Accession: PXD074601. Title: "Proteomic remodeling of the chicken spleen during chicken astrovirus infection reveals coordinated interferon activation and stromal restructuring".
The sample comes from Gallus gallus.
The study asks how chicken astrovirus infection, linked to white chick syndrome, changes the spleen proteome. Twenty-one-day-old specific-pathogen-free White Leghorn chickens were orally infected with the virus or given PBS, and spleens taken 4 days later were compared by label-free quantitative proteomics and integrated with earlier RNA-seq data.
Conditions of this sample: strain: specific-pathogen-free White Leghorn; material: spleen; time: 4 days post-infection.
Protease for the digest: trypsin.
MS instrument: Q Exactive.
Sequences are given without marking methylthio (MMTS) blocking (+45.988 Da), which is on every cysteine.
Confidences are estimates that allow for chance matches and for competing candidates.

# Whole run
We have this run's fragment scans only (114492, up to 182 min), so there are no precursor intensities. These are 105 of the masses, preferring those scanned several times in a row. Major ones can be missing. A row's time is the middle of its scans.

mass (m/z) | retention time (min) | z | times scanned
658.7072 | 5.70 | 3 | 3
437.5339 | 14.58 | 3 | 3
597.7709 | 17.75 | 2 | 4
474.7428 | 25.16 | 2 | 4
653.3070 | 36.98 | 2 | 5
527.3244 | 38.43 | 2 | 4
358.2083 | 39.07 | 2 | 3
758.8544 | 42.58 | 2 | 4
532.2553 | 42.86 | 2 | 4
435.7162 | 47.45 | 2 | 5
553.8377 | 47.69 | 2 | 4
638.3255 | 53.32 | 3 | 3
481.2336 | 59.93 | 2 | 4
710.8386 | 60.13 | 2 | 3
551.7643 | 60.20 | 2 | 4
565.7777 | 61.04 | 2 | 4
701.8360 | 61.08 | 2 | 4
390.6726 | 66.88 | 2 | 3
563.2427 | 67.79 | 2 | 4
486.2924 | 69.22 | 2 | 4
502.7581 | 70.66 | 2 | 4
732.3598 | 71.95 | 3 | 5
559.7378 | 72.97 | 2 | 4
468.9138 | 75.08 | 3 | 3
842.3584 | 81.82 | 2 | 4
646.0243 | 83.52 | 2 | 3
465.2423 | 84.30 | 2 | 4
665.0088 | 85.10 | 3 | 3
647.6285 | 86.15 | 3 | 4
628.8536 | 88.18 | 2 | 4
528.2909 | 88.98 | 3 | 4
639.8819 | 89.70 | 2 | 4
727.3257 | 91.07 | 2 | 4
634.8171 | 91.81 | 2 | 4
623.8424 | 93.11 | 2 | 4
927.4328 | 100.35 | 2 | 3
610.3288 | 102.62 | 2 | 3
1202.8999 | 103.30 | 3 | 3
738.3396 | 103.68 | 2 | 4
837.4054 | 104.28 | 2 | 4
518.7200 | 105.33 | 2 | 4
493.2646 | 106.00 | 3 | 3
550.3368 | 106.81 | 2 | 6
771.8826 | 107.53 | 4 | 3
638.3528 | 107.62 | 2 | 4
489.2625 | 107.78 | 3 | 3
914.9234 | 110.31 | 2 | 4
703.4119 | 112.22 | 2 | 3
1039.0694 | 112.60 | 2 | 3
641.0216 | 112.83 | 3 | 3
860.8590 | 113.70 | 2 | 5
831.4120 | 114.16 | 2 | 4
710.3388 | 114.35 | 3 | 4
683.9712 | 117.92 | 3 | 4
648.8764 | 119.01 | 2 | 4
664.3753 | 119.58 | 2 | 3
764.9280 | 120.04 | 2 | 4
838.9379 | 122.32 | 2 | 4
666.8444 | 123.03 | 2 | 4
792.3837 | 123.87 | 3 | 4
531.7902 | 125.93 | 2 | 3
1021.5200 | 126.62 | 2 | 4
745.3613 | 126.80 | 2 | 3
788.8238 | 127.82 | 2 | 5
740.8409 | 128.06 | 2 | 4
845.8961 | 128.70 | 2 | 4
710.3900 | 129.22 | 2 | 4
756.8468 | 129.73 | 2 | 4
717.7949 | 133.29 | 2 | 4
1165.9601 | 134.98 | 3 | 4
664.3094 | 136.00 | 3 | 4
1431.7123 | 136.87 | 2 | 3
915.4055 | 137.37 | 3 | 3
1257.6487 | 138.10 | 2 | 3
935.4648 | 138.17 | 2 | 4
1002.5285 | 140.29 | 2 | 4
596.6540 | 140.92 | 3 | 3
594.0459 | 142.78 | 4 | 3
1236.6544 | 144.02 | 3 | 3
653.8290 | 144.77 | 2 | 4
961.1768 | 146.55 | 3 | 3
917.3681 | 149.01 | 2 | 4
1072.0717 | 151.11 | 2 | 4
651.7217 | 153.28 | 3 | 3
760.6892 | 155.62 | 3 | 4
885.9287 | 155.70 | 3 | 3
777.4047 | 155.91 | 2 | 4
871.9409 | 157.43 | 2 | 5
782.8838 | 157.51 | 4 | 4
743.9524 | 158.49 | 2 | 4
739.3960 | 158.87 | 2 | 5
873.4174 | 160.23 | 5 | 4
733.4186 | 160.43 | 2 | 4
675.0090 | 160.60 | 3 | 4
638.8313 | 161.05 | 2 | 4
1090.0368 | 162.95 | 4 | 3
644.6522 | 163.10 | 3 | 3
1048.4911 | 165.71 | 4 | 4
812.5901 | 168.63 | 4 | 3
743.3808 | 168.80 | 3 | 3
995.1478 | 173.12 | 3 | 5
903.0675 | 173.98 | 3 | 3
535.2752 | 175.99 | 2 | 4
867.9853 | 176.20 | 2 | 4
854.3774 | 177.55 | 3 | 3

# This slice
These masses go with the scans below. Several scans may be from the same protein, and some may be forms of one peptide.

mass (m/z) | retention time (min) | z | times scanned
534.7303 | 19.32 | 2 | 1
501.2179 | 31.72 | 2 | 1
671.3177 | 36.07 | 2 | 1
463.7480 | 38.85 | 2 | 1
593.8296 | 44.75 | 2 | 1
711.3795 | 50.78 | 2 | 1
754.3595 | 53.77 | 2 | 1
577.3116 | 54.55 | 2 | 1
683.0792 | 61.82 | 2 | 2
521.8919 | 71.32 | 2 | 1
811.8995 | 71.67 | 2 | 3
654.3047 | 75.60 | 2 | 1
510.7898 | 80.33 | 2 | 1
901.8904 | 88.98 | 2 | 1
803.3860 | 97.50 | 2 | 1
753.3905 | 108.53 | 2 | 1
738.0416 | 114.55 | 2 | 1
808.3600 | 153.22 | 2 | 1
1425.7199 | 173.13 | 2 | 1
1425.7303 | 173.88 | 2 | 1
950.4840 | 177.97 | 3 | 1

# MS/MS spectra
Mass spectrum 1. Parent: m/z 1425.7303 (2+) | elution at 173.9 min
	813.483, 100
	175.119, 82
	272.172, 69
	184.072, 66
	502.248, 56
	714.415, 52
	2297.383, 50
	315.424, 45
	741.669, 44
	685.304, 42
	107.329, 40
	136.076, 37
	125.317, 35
Fragment annotation:
y1 +R 175.119
y2 +P 272.172
y6 714.415
y7 +V 813.483
b5 502.248
Y immonium 136.076
Plausible peptides:
- VVSTDVMQNGDWTYQVLVVLETVPR picked at isotope +2 [30%]
- VVSTDVMQN(deam)GDWTYQVLVVLETVPR picked at isotope +1 [25%]
- other [45%]
Protein: MHC class II beta (B6RCN6), if the peptide is right

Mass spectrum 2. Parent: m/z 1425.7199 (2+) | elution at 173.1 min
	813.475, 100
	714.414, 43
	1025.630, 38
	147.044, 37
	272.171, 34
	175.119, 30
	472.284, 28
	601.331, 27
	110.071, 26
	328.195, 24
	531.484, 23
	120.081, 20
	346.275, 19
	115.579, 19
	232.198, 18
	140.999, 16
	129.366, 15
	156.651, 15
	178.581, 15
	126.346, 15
Fragment annotation:
y1 +R 175.119
y2 +P 272.171
y4 +TV 472.284
y6 +LE 714.414
y7 +V 813.475
y9 +LV 1025.630
Plausible peptides:
- VVSTDVMQN(deam)GDWTYQVLVVLETVPR picked at isotope +1 [80%]
- VVSTDVMQ(deam)NGDWTYQVLVVLETVPR picked at isotope +1 [5%]
- other [15%]
Protein: MHC class II beta (B6RCN6)

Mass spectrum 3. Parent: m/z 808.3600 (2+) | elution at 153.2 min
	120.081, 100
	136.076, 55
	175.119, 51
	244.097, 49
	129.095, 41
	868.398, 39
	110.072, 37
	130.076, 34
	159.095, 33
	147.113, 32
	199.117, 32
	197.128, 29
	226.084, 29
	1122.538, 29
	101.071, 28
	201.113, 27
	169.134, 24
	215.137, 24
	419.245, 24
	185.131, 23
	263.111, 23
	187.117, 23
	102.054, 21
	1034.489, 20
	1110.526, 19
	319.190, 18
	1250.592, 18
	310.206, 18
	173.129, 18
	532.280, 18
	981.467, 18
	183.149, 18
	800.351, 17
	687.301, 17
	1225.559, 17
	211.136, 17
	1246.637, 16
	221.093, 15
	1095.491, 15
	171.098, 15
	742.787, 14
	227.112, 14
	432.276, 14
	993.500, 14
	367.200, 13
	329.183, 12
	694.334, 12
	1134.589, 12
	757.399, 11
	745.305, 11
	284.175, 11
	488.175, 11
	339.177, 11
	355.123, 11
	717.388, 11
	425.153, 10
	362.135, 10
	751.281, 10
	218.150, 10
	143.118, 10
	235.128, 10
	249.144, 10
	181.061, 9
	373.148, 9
Fragment annotation:
y1 +K 147.113
y2 +A 218.150
y4 +LT 432.276
y7 +CWT 868.398
y9 +EL 1110.526
y10 +D 1225.559
b2 +EN 244.097
b2-18 226.084
b3-18 373.148
b4-18 488.175
a1 102.054
F immonium 120.081
Plausible peptides:
- ENFDELCWTLTAK [99%]
Protein: DEF6 guanine nucleotide exchange factor (DEF6, A0A8V1A6R2)

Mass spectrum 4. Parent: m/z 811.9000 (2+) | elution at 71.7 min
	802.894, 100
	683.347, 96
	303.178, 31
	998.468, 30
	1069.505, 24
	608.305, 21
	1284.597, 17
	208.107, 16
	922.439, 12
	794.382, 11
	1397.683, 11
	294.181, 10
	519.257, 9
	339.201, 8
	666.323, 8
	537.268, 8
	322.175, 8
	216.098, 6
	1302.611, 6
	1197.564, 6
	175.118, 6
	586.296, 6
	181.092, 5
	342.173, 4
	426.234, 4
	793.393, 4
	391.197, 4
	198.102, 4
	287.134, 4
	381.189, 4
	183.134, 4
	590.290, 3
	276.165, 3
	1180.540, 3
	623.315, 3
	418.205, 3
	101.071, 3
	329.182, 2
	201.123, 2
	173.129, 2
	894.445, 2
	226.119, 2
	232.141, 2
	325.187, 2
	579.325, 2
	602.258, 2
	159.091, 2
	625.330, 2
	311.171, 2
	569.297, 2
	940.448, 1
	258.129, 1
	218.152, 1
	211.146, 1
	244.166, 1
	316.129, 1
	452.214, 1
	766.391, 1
Fragment annotation:
y1 +R 175.118
y2 +G 232.141
y3 +A 303.178
y4 +D 418.205
y6 +PA 586.296
y7 +P 683.347
y9 +WE 998.468
y10 +A 1069.505
y11 +Q 1197.564
y12 +S 1284.597
y13 +I 1397.683
b2 +QP 226.119
b3 +I 339.201
b4 +S 426.234
b6 +QA 625.330
b8 +WE 940.448
y7-17 666.323
y11-17 1180.540
b2-18 208.107
b3-17 322.175
b5-17 537.268
b6-17 608.305
b7-18 793.393
b7-17 794.382
b8-18 922.439
b12-18 1302.611
a1 101.071
precursor-18^2+ 802.894
internal IS-28 173.129
internal IS 201.123
internal PI 211.146
internal SQ 216.098
internal SQA 287.134
internal ISQ-18 311.171
internal WE 316.129
internal ISQ 329.182
internal PPADA 452.214
W immonium 159.091
Plausible peptides:
- QPISQAWEPPADAGR [99%]
Protein: MHC class II beta (B6RCN6)

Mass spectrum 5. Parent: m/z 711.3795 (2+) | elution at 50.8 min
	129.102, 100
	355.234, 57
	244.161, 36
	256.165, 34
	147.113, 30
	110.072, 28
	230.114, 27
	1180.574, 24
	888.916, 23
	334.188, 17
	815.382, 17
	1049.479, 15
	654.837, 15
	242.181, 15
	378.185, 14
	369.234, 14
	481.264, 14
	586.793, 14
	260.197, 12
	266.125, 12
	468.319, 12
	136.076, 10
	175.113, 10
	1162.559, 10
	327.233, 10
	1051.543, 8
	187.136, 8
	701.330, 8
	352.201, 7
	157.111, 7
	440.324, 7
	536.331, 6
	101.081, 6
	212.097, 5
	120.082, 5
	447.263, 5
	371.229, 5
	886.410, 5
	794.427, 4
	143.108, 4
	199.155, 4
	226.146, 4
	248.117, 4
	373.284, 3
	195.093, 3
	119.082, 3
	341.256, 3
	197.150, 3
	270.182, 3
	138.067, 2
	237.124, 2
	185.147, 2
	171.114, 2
Fragment annotation:
y1 +K 147.113
y2 +I 260.197
y3 +I 373.284
y6 +EEY 794.427
y8 +EQ 1051.543
y9 +E 1180.574
y10^2+ +K 654.837
b3 +LKE 371.229
b7 886.410
b8 +Y 1049.479
b9 +I 1162.559
y1-18 129.102
Y immonium 136.076
Plausible peptides:
- LKEEQEEYIIK [99%]
Protein: DEF6 guanine nucleotide exchange factor (DEF6, A0A8V1A6R2)

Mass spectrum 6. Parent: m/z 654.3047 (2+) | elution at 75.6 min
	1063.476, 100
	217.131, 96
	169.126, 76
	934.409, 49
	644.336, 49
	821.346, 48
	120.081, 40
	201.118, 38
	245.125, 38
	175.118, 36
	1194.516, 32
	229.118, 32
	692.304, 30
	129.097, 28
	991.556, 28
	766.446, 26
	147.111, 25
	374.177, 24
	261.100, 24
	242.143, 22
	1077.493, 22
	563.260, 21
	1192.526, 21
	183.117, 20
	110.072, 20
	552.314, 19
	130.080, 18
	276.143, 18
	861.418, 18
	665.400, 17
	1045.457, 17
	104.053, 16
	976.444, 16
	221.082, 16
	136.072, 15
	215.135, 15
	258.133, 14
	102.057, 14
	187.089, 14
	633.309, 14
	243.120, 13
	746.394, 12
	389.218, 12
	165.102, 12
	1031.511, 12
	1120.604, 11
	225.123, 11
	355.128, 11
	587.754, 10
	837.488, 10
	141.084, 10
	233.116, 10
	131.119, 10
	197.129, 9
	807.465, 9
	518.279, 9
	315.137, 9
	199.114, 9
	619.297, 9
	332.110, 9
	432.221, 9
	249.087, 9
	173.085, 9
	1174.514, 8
Fragment annotation:
y1 +R 175.118
y3 +QE 432.221
y4 +M 563.260
y5 +E 692.304
y6 +E 821.346
y8 +EL 1063.476
y9 +M 1194.516
b3 +IME 374.177
y8-18 1045.457
E immonium 102.057
M immonium 104.053
Plausible peptides:
- IMELEEMQER [99%]
Protein: DEF6 guanine nucleotide exchange factor (DEF6, A0A8V1A6R2)
Probably co-isolated: QGEGPATLTLYR, charge 2, m/z 653.35; its peaks: y4 552.314, y5 665.400, y6 766.446, y7 837.488, y9 991.556, y10 1120.604

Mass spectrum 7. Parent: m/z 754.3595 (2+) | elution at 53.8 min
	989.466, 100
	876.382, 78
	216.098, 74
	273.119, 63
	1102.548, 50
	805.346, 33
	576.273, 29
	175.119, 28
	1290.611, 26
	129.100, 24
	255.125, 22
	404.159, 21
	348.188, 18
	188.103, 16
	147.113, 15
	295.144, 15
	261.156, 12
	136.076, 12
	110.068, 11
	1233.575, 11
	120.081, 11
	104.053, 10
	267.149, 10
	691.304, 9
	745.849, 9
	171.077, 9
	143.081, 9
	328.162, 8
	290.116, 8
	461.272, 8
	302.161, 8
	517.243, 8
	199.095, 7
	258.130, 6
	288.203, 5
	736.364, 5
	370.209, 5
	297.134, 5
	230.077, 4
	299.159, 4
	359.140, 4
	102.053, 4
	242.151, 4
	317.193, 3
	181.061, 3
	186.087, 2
Fragment annotation:
y1 +R 175.119
y5 576.273
y6 +D 691.304
y7 +N 805.346
y8 +A 876.382
y9 +L 989.466
y10 +I 1102.548
y12 +GM 1290.611
b2 +NT 216.098
b3 +G 273.119
b4 +M 404.159
b5 +I 517.243
a2 188.103
internal AN 186.087
internal ND 230.077
internal TGM 290.116
M immonium 104.053
Plausible peptides:
- NTGMILANDSNAER picked at isotope +2 [99%]
Protein: NOP2 nucleolar protein (NOP2, A0A8V0ZNS4)

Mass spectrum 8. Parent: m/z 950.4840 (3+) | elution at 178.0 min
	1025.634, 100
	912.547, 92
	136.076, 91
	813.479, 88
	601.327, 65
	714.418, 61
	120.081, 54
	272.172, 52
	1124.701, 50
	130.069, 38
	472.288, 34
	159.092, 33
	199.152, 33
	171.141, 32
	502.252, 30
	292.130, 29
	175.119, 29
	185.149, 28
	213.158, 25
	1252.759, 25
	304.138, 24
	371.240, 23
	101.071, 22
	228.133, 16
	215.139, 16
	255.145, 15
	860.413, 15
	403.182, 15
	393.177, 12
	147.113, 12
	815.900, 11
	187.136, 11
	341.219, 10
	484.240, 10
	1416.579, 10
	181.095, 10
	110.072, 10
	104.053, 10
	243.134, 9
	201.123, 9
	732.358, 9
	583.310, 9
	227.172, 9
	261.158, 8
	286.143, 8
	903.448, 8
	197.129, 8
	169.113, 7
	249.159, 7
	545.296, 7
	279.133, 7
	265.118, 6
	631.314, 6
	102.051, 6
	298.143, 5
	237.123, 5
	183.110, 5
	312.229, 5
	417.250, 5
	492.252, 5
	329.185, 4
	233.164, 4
Fragment annotation:
y1 +R 175.119
y2 +P 272.172
y3 +V 371.240
y4 +T 472.288
y6 +LE 714.418
y7 +V 813.479
y8 +V 912.547
y9 +L 1025.634
y10 +V 1124.701
y11 +Q 1252.759
b5 502.252
b6 +V 601.327
b7 +M 732.358
b8 +Q 860.413
y2-17 255.145
y4-17^2+ 228.133
b5-18 484.240
b6-18 583.310
internal VP 197.129
internal TV 201.123
internal VL 213.158
internal LE-28 215.139
internal TY-28 237.123
internal LE 243.134
internal TY 265.118
internal YQ 292.130
internal VLV 312.229
internal QVL 341.219
internal TYQ 393.177
internal VSTD 403.182
Q immonium 101.071
M immonium 104.053
Y immonium 136.076
W immonium 159.092
Plausible peptides:
- VVSTDVMQN(deam)GDWTYQVLVVLETVPR [85%]
- other [15%]
Protein: MHC class II beta (B6RCN6)

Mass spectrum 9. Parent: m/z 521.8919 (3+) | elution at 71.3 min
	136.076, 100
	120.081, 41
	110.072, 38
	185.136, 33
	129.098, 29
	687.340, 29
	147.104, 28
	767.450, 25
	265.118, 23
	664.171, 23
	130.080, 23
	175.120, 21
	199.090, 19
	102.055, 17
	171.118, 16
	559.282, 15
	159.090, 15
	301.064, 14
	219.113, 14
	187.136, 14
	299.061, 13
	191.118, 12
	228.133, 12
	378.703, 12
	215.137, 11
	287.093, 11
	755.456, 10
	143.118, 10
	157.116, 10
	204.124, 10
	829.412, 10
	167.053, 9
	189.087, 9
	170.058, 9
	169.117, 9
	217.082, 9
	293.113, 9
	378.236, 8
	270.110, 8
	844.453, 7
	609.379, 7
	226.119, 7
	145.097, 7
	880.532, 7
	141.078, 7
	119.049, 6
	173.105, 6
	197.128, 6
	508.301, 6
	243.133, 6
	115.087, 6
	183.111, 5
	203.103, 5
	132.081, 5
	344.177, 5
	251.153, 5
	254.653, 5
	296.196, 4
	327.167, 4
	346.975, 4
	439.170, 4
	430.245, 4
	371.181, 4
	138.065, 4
Fragment annotation: nothing assigned
Plausible peptides: unknown

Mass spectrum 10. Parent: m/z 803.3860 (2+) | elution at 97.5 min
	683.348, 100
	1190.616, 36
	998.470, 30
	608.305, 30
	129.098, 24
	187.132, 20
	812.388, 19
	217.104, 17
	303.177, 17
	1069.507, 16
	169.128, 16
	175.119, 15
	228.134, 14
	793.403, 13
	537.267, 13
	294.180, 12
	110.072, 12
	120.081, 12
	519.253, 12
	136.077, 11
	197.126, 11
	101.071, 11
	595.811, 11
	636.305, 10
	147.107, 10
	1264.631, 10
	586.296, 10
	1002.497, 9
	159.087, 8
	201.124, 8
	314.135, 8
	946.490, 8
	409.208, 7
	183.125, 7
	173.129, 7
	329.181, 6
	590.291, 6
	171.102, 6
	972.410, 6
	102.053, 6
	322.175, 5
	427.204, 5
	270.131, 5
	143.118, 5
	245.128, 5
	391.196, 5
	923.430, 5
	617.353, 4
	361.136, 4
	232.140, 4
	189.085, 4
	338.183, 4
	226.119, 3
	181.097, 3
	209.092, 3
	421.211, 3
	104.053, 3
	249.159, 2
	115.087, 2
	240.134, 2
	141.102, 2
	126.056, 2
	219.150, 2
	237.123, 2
Relative to scan 4, the neutral mass is about 17.03 Da lighter. The peaks in common include that scan's y1, y2, y3, y6, y7, y9 and y10. Moved by the same mass: scan 4's b2 to 209.092, b3 to 322.175, b4 to 409.208, b6 to 608.305, b8 to 923.430.
Fragment annotation:
y1 +R 175.119
y2 +G 232.140
y3 +A 303.177
y6 +PAD 586.296
y7 +P 683.348
y8 +E 812.388
y9 +W 998.470
y10 +A 1069.507
b2 +(pyro)-QP 209.092
b3 +I 322.175
b4 +S 409.208
b5 +Q 537.267
b6 +A 608.305
b8 +WE 923.430
b4-18 391.196
b5-18 519.253
b6-18 590.291
a2 181.097
a3 294.180
internal IS-28 173.129
internal IS 201.124
internal ISQ 329.181
Q immonium 101.071
Plausible peptides:
- (pyro)-QPISQAWEPPADAGR [99%]
Protein: MHC class II beta (B6RCN6)

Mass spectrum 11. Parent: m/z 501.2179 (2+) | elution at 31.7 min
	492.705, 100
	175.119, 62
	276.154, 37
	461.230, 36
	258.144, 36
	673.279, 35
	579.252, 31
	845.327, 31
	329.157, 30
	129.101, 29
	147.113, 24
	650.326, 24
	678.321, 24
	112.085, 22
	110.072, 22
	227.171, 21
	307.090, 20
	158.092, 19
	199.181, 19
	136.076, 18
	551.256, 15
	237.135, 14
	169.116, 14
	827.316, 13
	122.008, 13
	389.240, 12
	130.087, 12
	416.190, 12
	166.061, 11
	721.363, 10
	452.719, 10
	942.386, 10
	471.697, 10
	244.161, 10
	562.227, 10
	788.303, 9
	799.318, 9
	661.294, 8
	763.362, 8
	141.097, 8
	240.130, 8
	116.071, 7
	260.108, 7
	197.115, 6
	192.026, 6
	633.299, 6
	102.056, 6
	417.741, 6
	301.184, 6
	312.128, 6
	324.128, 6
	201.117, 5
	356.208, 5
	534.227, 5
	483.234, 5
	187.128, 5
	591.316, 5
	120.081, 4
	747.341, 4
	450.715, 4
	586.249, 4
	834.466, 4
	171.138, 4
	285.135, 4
Fragment annotation:
y1 +R 175.119
y4 +YVC 586.249
y5 +S 673.279
y6 +D 788.303
y7 +G 845.327
b3 +RGD 329.157
b4 +S 416.190
b5 +Y 579.252
b6 +V 678.321
b7 +C 827.316
y1-17 158.092
y2-17 307.090
b3-17 312.128
b5-17 562.227
b6-17 661.294
a5 551.256
a6 650.326
a7 799.318
precursor-17^2+ 492.705
R-17 immonium 112.085
Y immonium 136.076
Plausible peptides:
- RGDSYVCR [99%]
Protein: MHC class II beta (B6RCN6)

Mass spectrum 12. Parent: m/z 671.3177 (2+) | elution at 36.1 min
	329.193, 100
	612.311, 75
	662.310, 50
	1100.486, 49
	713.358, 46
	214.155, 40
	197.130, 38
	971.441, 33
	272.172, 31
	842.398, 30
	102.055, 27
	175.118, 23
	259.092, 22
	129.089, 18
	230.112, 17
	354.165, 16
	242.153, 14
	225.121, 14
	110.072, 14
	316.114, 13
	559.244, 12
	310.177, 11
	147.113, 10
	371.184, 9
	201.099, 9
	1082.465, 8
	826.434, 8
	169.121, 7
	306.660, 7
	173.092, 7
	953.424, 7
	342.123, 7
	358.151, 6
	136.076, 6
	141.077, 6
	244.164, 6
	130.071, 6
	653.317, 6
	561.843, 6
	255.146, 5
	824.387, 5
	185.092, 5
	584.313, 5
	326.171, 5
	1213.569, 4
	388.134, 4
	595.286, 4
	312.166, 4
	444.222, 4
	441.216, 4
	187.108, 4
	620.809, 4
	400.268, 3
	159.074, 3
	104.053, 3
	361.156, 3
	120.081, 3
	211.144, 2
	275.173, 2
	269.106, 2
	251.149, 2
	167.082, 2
Fragment annotation:
y1 +R 175.118
y2 +P 272.172
y3 +G 329.193
y4 +D 444.222
y6 +PA 612.311
y6^2+ 306.660
y7 +T 713.358
y8 +E 842.398
y9 +E 971.441
y10 +E 1100.486
y11 +L 1213.569
b2 +QL 242.153
y2-17 255.146
y3-17 312.166
y6-17 595.286
y8-18 824.387
y9-18 953.424
y10-18 1082.465
b2-17 225.121
b3-17 354.165
a2 214.155
precursor-18^2+ 662.310
internal EE 259.092
internal EEE 388.134
E immonium 102.055
Plausible peptides:
- QLEEETPADGPR [99%]
Protein: NADH dehydrogenase [ubiquinone] 1 beta subcomplex subunit 9 (NDUFB9, A0A1D5PNM0)

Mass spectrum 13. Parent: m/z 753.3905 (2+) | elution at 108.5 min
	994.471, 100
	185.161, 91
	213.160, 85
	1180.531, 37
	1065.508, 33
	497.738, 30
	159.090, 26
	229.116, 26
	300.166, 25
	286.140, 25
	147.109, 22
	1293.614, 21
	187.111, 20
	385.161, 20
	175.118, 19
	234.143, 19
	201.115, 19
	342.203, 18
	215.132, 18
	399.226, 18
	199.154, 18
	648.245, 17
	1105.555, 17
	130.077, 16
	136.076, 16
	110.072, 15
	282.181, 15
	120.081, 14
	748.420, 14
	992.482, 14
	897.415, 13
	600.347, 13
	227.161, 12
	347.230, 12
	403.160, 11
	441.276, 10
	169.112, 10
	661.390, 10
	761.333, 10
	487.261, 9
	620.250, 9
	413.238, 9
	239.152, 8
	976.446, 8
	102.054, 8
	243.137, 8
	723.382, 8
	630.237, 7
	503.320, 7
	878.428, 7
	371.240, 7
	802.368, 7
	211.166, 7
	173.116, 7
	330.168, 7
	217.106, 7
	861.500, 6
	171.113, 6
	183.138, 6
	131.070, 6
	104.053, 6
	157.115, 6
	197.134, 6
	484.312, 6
Fragment annotation:
y2 +SK 234.143
y3 +I 347.230
y5 +GV 503.320
y7 +GT 661.390
y8 +S 748.420
y9 +C 897.415
y10 +P 994.471
y10^2+ 497.738
y11 +A 1065.508
y12 +D 1180.531
y13 +L 1293.614
b2 +VL 213.160
b4 +LD 441.276
y10-18 976.446
a2 185.161
internal LD 229.116
internal LLD 342.203
internal LLDA 413.238
Plausible peptides:
- VLLDAPCSGTGVISK [99%]
Protein: NOP2 nucleolar protein (NOP2, A0A8V0ZNS4)

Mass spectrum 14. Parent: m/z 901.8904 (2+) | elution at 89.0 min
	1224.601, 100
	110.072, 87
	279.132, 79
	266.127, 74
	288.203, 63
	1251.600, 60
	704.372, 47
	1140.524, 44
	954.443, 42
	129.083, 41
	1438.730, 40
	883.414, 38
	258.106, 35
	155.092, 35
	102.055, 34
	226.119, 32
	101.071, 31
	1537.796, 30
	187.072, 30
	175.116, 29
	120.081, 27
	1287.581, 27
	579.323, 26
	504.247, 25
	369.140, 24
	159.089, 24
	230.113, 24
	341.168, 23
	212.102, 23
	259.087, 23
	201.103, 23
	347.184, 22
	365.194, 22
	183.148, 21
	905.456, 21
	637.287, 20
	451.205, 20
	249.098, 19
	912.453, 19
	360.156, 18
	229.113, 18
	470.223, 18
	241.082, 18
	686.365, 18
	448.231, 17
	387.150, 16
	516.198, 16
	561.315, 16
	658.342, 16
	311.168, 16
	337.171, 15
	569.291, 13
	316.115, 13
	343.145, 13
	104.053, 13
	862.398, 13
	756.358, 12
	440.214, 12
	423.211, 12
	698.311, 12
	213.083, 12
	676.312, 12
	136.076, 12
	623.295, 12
Fragment annotation:
y2 +PY 279.132
y4 +PQ 504.247
y7 +NQH 883.414
y8 +A 954.443
y9 +W 1140.524
y10 +F 1287.581
b3 +AGE 258.106
b4 +E 387.150
b5 +E 516.198
b4-18 369.140
a2 101.071
a3 230.113
internal GEE 316.115
internal ANQH 451.205
E immonium 102.055
H immonium 110.072
F immonium 120.081
Y immonium 136.076
W immonium 159.089
Plausible peptides:
- AGEEEFWANQHPQPY [99%]
Protein: NADH dehydrogenase [ubiquinone] 1 beta subcomplex subunit 9 (NDUFB9, A0A1D5PNM0)

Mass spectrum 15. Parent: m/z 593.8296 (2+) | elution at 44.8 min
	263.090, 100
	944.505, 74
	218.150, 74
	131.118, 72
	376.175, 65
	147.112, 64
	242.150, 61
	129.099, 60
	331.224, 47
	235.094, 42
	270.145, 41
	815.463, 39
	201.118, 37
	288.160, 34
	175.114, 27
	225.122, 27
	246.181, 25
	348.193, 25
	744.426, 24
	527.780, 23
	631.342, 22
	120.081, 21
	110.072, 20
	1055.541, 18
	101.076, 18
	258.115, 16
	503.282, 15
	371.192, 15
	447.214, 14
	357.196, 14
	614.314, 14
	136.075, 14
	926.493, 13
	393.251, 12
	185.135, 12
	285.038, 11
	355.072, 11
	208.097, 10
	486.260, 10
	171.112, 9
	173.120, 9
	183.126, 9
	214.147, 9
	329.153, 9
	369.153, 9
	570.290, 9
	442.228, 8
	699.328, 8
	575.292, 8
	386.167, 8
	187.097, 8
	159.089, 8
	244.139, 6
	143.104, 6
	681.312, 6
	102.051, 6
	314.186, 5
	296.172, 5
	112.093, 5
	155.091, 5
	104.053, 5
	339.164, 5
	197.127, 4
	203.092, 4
Fragment annotation:
y1 +K 147.112
y2 +V 246.181
y4 +QE 503.282
y5 +Q 631.342
y6 +L 744.426
y7 +A 815.463
y8 +E 944.505
b2 +LQ 242.150
b3 +E 371.192
b4 +A 442.228
y4-17 486.260
y5-17 614.314
y8-18 926.493
y9-17 1055.541
y9-18^2+ 527.780
b2-17 225.122
internal QQE 386.167
Plausible peptides:
- LQEALQQEVK picked at isotope +1 [99%]
Protein: DEF6 guanine nucleotide exchange factor (DEF6, A0A8V1A6R2)

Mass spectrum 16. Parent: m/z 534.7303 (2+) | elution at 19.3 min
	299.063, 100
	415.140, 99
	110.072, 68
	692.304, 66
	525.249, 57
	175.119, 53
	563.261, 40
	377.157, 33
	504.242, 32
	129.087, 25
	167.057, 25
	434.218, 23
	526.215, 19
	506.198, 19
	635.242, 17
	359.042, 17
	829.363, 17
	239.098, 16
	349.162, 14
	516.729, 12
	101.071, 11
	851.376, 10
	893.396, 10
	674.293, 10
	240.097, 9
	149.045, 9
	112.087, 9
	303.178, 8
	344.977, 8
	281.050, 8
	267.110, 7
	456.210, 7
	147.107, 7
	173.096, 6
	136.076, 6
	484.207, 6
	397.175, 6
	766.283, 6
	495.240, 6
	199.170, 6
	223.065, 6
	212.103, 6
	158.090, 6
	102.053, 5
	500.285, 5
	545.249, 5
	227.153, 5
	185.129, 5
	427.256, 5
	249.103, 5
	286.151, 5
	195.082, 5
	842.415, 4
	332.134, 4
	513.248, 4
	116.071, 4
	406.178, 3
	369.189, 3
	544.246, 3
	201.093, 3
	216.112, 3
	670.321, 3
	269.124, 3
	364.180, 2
Fragment annotation:
y1 +R 175.119
y2 +Q 303.178
y3 +M 434.218
y4 +E 563.261
y5 +E 692.304
y6 +H 829.363
b2 +(pyro)-QQ 240.097
b3 +H 377.157
b4 +E 506.198
b5 +E 635.242
b6 +M 766.283
y1-17 158.090
y2-17 286.151
y4-18 545.249
y5-18 674.293
y6-18^2+ 406.178
a2 212.103
a3 349.162
precursor-17^2+ 526.215
internal HE 267.110
Q immonium 101.071
H immonium 110.072
R-17 immonium 112.087
Plausible peptides:
- (pyro)-QQHEEMQR [99%]
Protein: DEF6 guanine nucleotide exchange factor (DEF6, A0A8V1A6R2)

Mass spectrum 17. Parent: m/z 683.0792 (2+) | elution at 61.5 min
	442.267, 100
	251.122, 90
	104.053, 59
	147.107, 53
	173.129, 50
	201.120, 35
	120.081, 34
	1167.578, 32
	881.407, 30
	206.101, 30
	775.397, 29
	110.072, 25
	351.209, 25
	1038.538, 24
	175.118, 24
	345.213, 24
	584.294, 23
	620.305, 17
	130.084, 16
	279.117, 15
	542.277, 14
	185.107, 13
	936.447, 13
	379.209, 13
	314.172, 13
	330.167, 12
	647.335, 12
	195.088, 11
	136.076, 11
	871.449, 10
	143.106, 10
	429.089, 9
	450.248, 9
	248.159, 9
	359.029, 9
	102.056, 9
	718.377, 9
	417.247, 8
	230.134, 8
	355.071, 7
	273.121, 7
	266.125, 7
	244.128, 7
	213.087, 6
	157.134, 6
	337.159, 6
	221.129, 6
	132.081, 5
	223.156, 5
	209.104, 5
Fragment annotation: nothing assigned
Plausible peptides: none found

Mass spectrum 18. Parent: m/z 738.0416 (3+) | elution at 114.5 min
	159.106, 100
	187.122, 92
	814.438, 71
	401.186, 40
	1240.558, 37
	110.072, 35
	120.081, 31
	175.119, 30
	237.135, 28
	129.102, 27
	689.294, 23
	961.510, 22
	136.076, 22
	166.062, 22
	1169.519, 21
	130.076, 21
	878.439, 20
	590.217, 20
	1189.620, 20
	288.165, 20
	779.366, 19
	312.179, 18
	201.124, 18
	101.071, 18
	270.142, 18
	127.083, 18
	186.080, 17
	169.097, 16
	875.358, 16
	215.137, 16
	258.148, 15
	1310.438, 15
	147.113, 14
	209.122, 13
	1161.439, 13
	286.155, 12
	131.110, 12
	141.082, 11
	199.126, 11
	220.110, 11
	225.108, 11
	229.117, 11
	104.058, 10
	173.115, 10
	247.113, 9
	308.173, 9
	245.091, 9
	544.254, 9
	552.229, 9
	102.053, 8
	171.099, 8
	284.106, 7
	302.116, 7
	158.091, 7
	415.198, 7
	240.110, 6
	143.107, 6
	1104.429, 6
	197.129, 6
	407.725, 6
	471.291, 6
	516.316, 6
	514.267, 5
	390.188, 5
Fragment annotation: nothing assigned
Plausible peptides: no reliable match

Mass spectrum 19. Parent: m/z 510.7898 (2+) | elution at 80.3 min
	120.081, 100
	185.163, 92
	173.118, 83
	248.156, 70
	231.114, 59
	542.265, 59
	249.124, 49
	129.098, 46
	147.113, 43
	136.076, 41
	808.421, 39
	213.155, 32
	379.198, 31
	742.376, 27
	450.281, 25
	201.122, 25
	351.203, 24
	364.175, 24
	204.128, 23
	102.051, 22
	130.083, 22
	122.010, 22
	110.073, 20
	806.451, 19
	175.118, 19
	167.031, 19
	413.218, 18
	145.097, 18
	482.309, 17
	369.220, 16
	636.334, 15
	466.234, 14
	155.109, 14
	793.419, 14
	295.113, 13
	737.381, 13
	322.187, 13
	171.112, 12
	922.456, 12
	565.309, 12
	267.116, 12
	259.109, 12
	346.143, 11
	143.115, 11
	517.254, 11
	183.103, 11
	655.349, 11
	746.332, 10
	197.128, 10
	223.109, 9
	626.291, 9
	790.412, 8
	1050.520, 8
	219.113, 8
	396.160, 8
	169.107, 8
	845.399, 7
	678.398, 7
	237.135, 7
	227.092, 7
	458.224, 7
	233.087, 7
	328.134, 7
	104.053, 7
Fragment annotation:
y1 +K 147.113
y3 +FG 351.203
y4 +D 466.234
y6 +GL 636.334
y7 +T 737.381
y8 +A 808.421
y8-18 790.412
a2 185.163
F immonium 120.081
Plausible peptides:
- LVATGLDFGK [99%]
Protein: NOP2 nucleolar protein (NOP2, A0A8V0ZNS4)
Probably co-isolated: CQSLQEDLDFRK, charge 3, m/z 509.90; its peaks: y3 450.281, y4 565.309, y5 678.398, y6 793.419, y8 1050.520

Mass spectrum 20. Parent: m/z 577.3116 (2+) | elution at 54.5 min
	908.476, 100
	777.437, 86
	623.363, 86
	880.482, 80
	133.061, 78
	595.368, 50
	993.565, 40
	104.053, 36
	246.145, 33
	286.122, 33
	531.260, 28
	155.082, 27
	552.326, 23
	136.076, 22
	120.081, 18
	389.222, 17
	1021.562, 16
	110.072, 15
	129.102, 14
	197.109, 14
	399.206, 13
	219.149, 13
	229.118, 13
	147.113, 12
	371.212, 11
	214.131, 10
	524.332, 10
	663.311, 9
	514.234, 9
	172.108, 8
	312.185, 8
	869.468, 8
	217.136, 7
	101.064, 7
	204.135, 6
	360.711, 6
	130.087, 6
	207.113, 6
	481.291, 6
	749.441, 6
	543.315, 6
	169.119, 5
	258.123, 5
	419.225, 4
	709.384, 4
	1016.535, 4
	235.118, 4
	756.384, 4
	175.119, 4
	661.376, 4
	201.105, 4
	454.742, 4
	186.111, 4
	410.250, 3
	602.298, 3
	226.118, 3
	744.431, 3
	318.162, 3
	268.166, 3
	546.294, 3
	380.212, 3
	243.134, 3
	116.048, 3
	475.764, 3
Fragment annotation:
y1 +N 133.061
y2 +L 246.145
y5 +PGM 531.260
y6 +A 602.298
b2 +GR 214.131
b4 +PV 410.250
b5 +A 481.291
b6 +A 552.326
b7 +A 623.363
b7^2+ 312.185
b8^2+ +P 360.711
b9 +G 777.437
b9^2+ 389.222
b10 +M 908.476
b10^2+ 454.742
b11 +L 1021.562
y2-17 229.118
y5-17 514.234
a6 524.332
a7 595.368
a9 749.441
a10 880.482
a11 993.565
internal PG 155.082
internal APG 226.118
internal PVA 268.166
internal PGM 286.122
internal PGML 399.206
M immonium 104.053
Plausible peptides:
- GRPVAAAPGMLN [99%]
Protein: MHC class II beta (B6RCN6)

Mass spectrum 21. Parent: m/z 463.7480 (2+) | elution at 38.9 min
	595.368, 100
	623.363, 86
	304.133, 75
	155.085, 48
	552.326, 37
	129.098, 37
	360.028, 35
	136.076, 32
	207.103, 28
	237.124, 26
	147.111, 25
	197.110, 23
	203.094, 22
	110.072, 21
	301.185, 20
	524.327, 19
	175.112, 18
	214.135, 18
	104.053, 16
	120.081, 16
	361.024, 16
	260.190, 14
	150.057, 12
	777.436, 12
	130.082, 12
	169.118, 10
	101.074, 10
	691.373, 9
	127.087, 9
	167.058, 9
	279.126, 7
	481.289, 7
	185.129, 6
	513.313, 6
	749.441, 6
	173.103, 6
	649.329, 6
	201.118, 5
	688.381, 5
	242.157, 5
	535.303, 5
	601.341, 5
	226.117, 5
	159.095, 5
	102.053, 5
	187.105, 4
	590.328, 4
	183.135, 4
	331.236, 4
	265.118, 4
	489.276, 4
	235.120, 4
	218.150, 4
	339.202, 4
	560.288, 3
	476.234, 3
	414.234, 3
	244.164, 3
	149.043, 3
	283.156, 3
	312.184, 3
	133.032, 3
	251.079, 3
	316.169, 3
Fragment annotation:
y1 +M 150.057
y3 +PG 304.133
b5 481.289
b6 +A 552.326
b7 +A 623.363
b7^2+ 312.184
b9 +PG 777.436
b6-17 535.303
a6 524.327
a7 595.368
a9 749.441
internal APG 226.117
internal PVAA 339.202
M immonium 104.053
Plausible peptides:
- GRPVAAAPGM [45%]
- other [55%]
Protein: MHC class II beta (B6RCN6), if the peptide is right

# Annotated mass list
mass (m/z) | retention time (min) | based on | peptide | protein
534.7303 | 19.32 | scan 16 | (pyro)-QQHEEMQR | DEF6
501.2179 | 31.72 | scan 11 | RGDSYVCR | MHC class II beta (B6RCN6)
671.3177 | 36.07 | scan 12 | QLEEETPADGPR | NDUFB9
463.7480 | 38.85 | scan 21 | GRPVAAAPGM (only a guess) | MHC class II beta (B6RCN6), if the peptide is right
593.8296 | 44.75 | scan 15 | LQEALQQEVK picked at isotope +1 | DEF6
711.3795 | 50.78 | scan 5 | LKEEQEEYIIK | DEF6
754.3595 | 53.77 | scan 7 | NTGMILANDSNAER picked at isotope +2 | NOP2
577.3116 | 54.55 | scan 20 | GRPVAAAPGMLN | MHC class II beta (B6RCN6)
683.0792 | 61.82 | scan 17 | no label | -
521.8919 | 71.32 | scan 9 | no label | -
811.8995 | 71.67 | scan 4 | QPISQAWEPPADAGR | MHC class II beta (B6RCN6)
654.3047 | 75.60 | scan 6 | IMELEEMQER | DEF6
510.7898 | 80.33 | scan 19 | LVATGLDFGK | NOP2
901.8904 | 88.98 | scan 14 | AGEEEFWANQHPQPY | NDUFB9
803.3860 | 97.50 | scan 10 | (pyro)-QPISQAWEPPADAGR | MHC class II beta (B6RCN6)
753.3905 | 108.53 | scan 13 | VLLDAPCSGTGVISK | NOP2
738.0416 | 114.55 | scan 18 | no label | -
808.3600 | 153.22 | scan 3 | ENFDELCWTLTAK | DEF6
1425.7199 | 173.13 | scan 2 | VVSTDVMQN(deam)GDWTYQVLVVLETVPR picked at isotope +1 (uncertain) | MHC class II beta (B6RCN6)
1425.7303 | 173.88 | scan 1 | VVSTDVMQNGDWTYQVLVVLETVPR picked at isotope +2 (only a guess) | MHC class II beta (B6RCN6), if the peptide is right
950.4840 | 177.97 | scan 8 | VVSTDVMQN(deam)GDWTYQVLVVLETVPR | MHC class II beta (B6RCN6)

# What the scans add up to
- Scans 2, 4, 8, 10, 11 and 20: 4 peptides of MHC class II beta (B6RCN6). These scans cover residues 168-200, 208-222 and 252-263 of its 263 residues. Scans 1 and 21 may belong here too.
- Scans 3, 5, 6, 15 and 16: 5 peptides of DEF6 guanine nucleotide exchange factor (DEF6, A0A8V1A6R2). These scans cover residues 98-110, 394-401, 435-454 and 483-493 of its 635 residues.
- Scans 7, 13 and 19: 3 peptides of NOP2 nucleolar protein (NOP2, A0A8V0ZNS4). These scans cover residues 479-492, 528-542 and 610-619 of its 752 residues.
- Scans 12 and 14: 2 peptides of NADH dehydrogenase [ubiquinone] 1 beta subcomplex subunit 9 (NDUFB9, A0A1D5PNM0). These scans cover residues 61-75 and 134-145 of its 174 residues.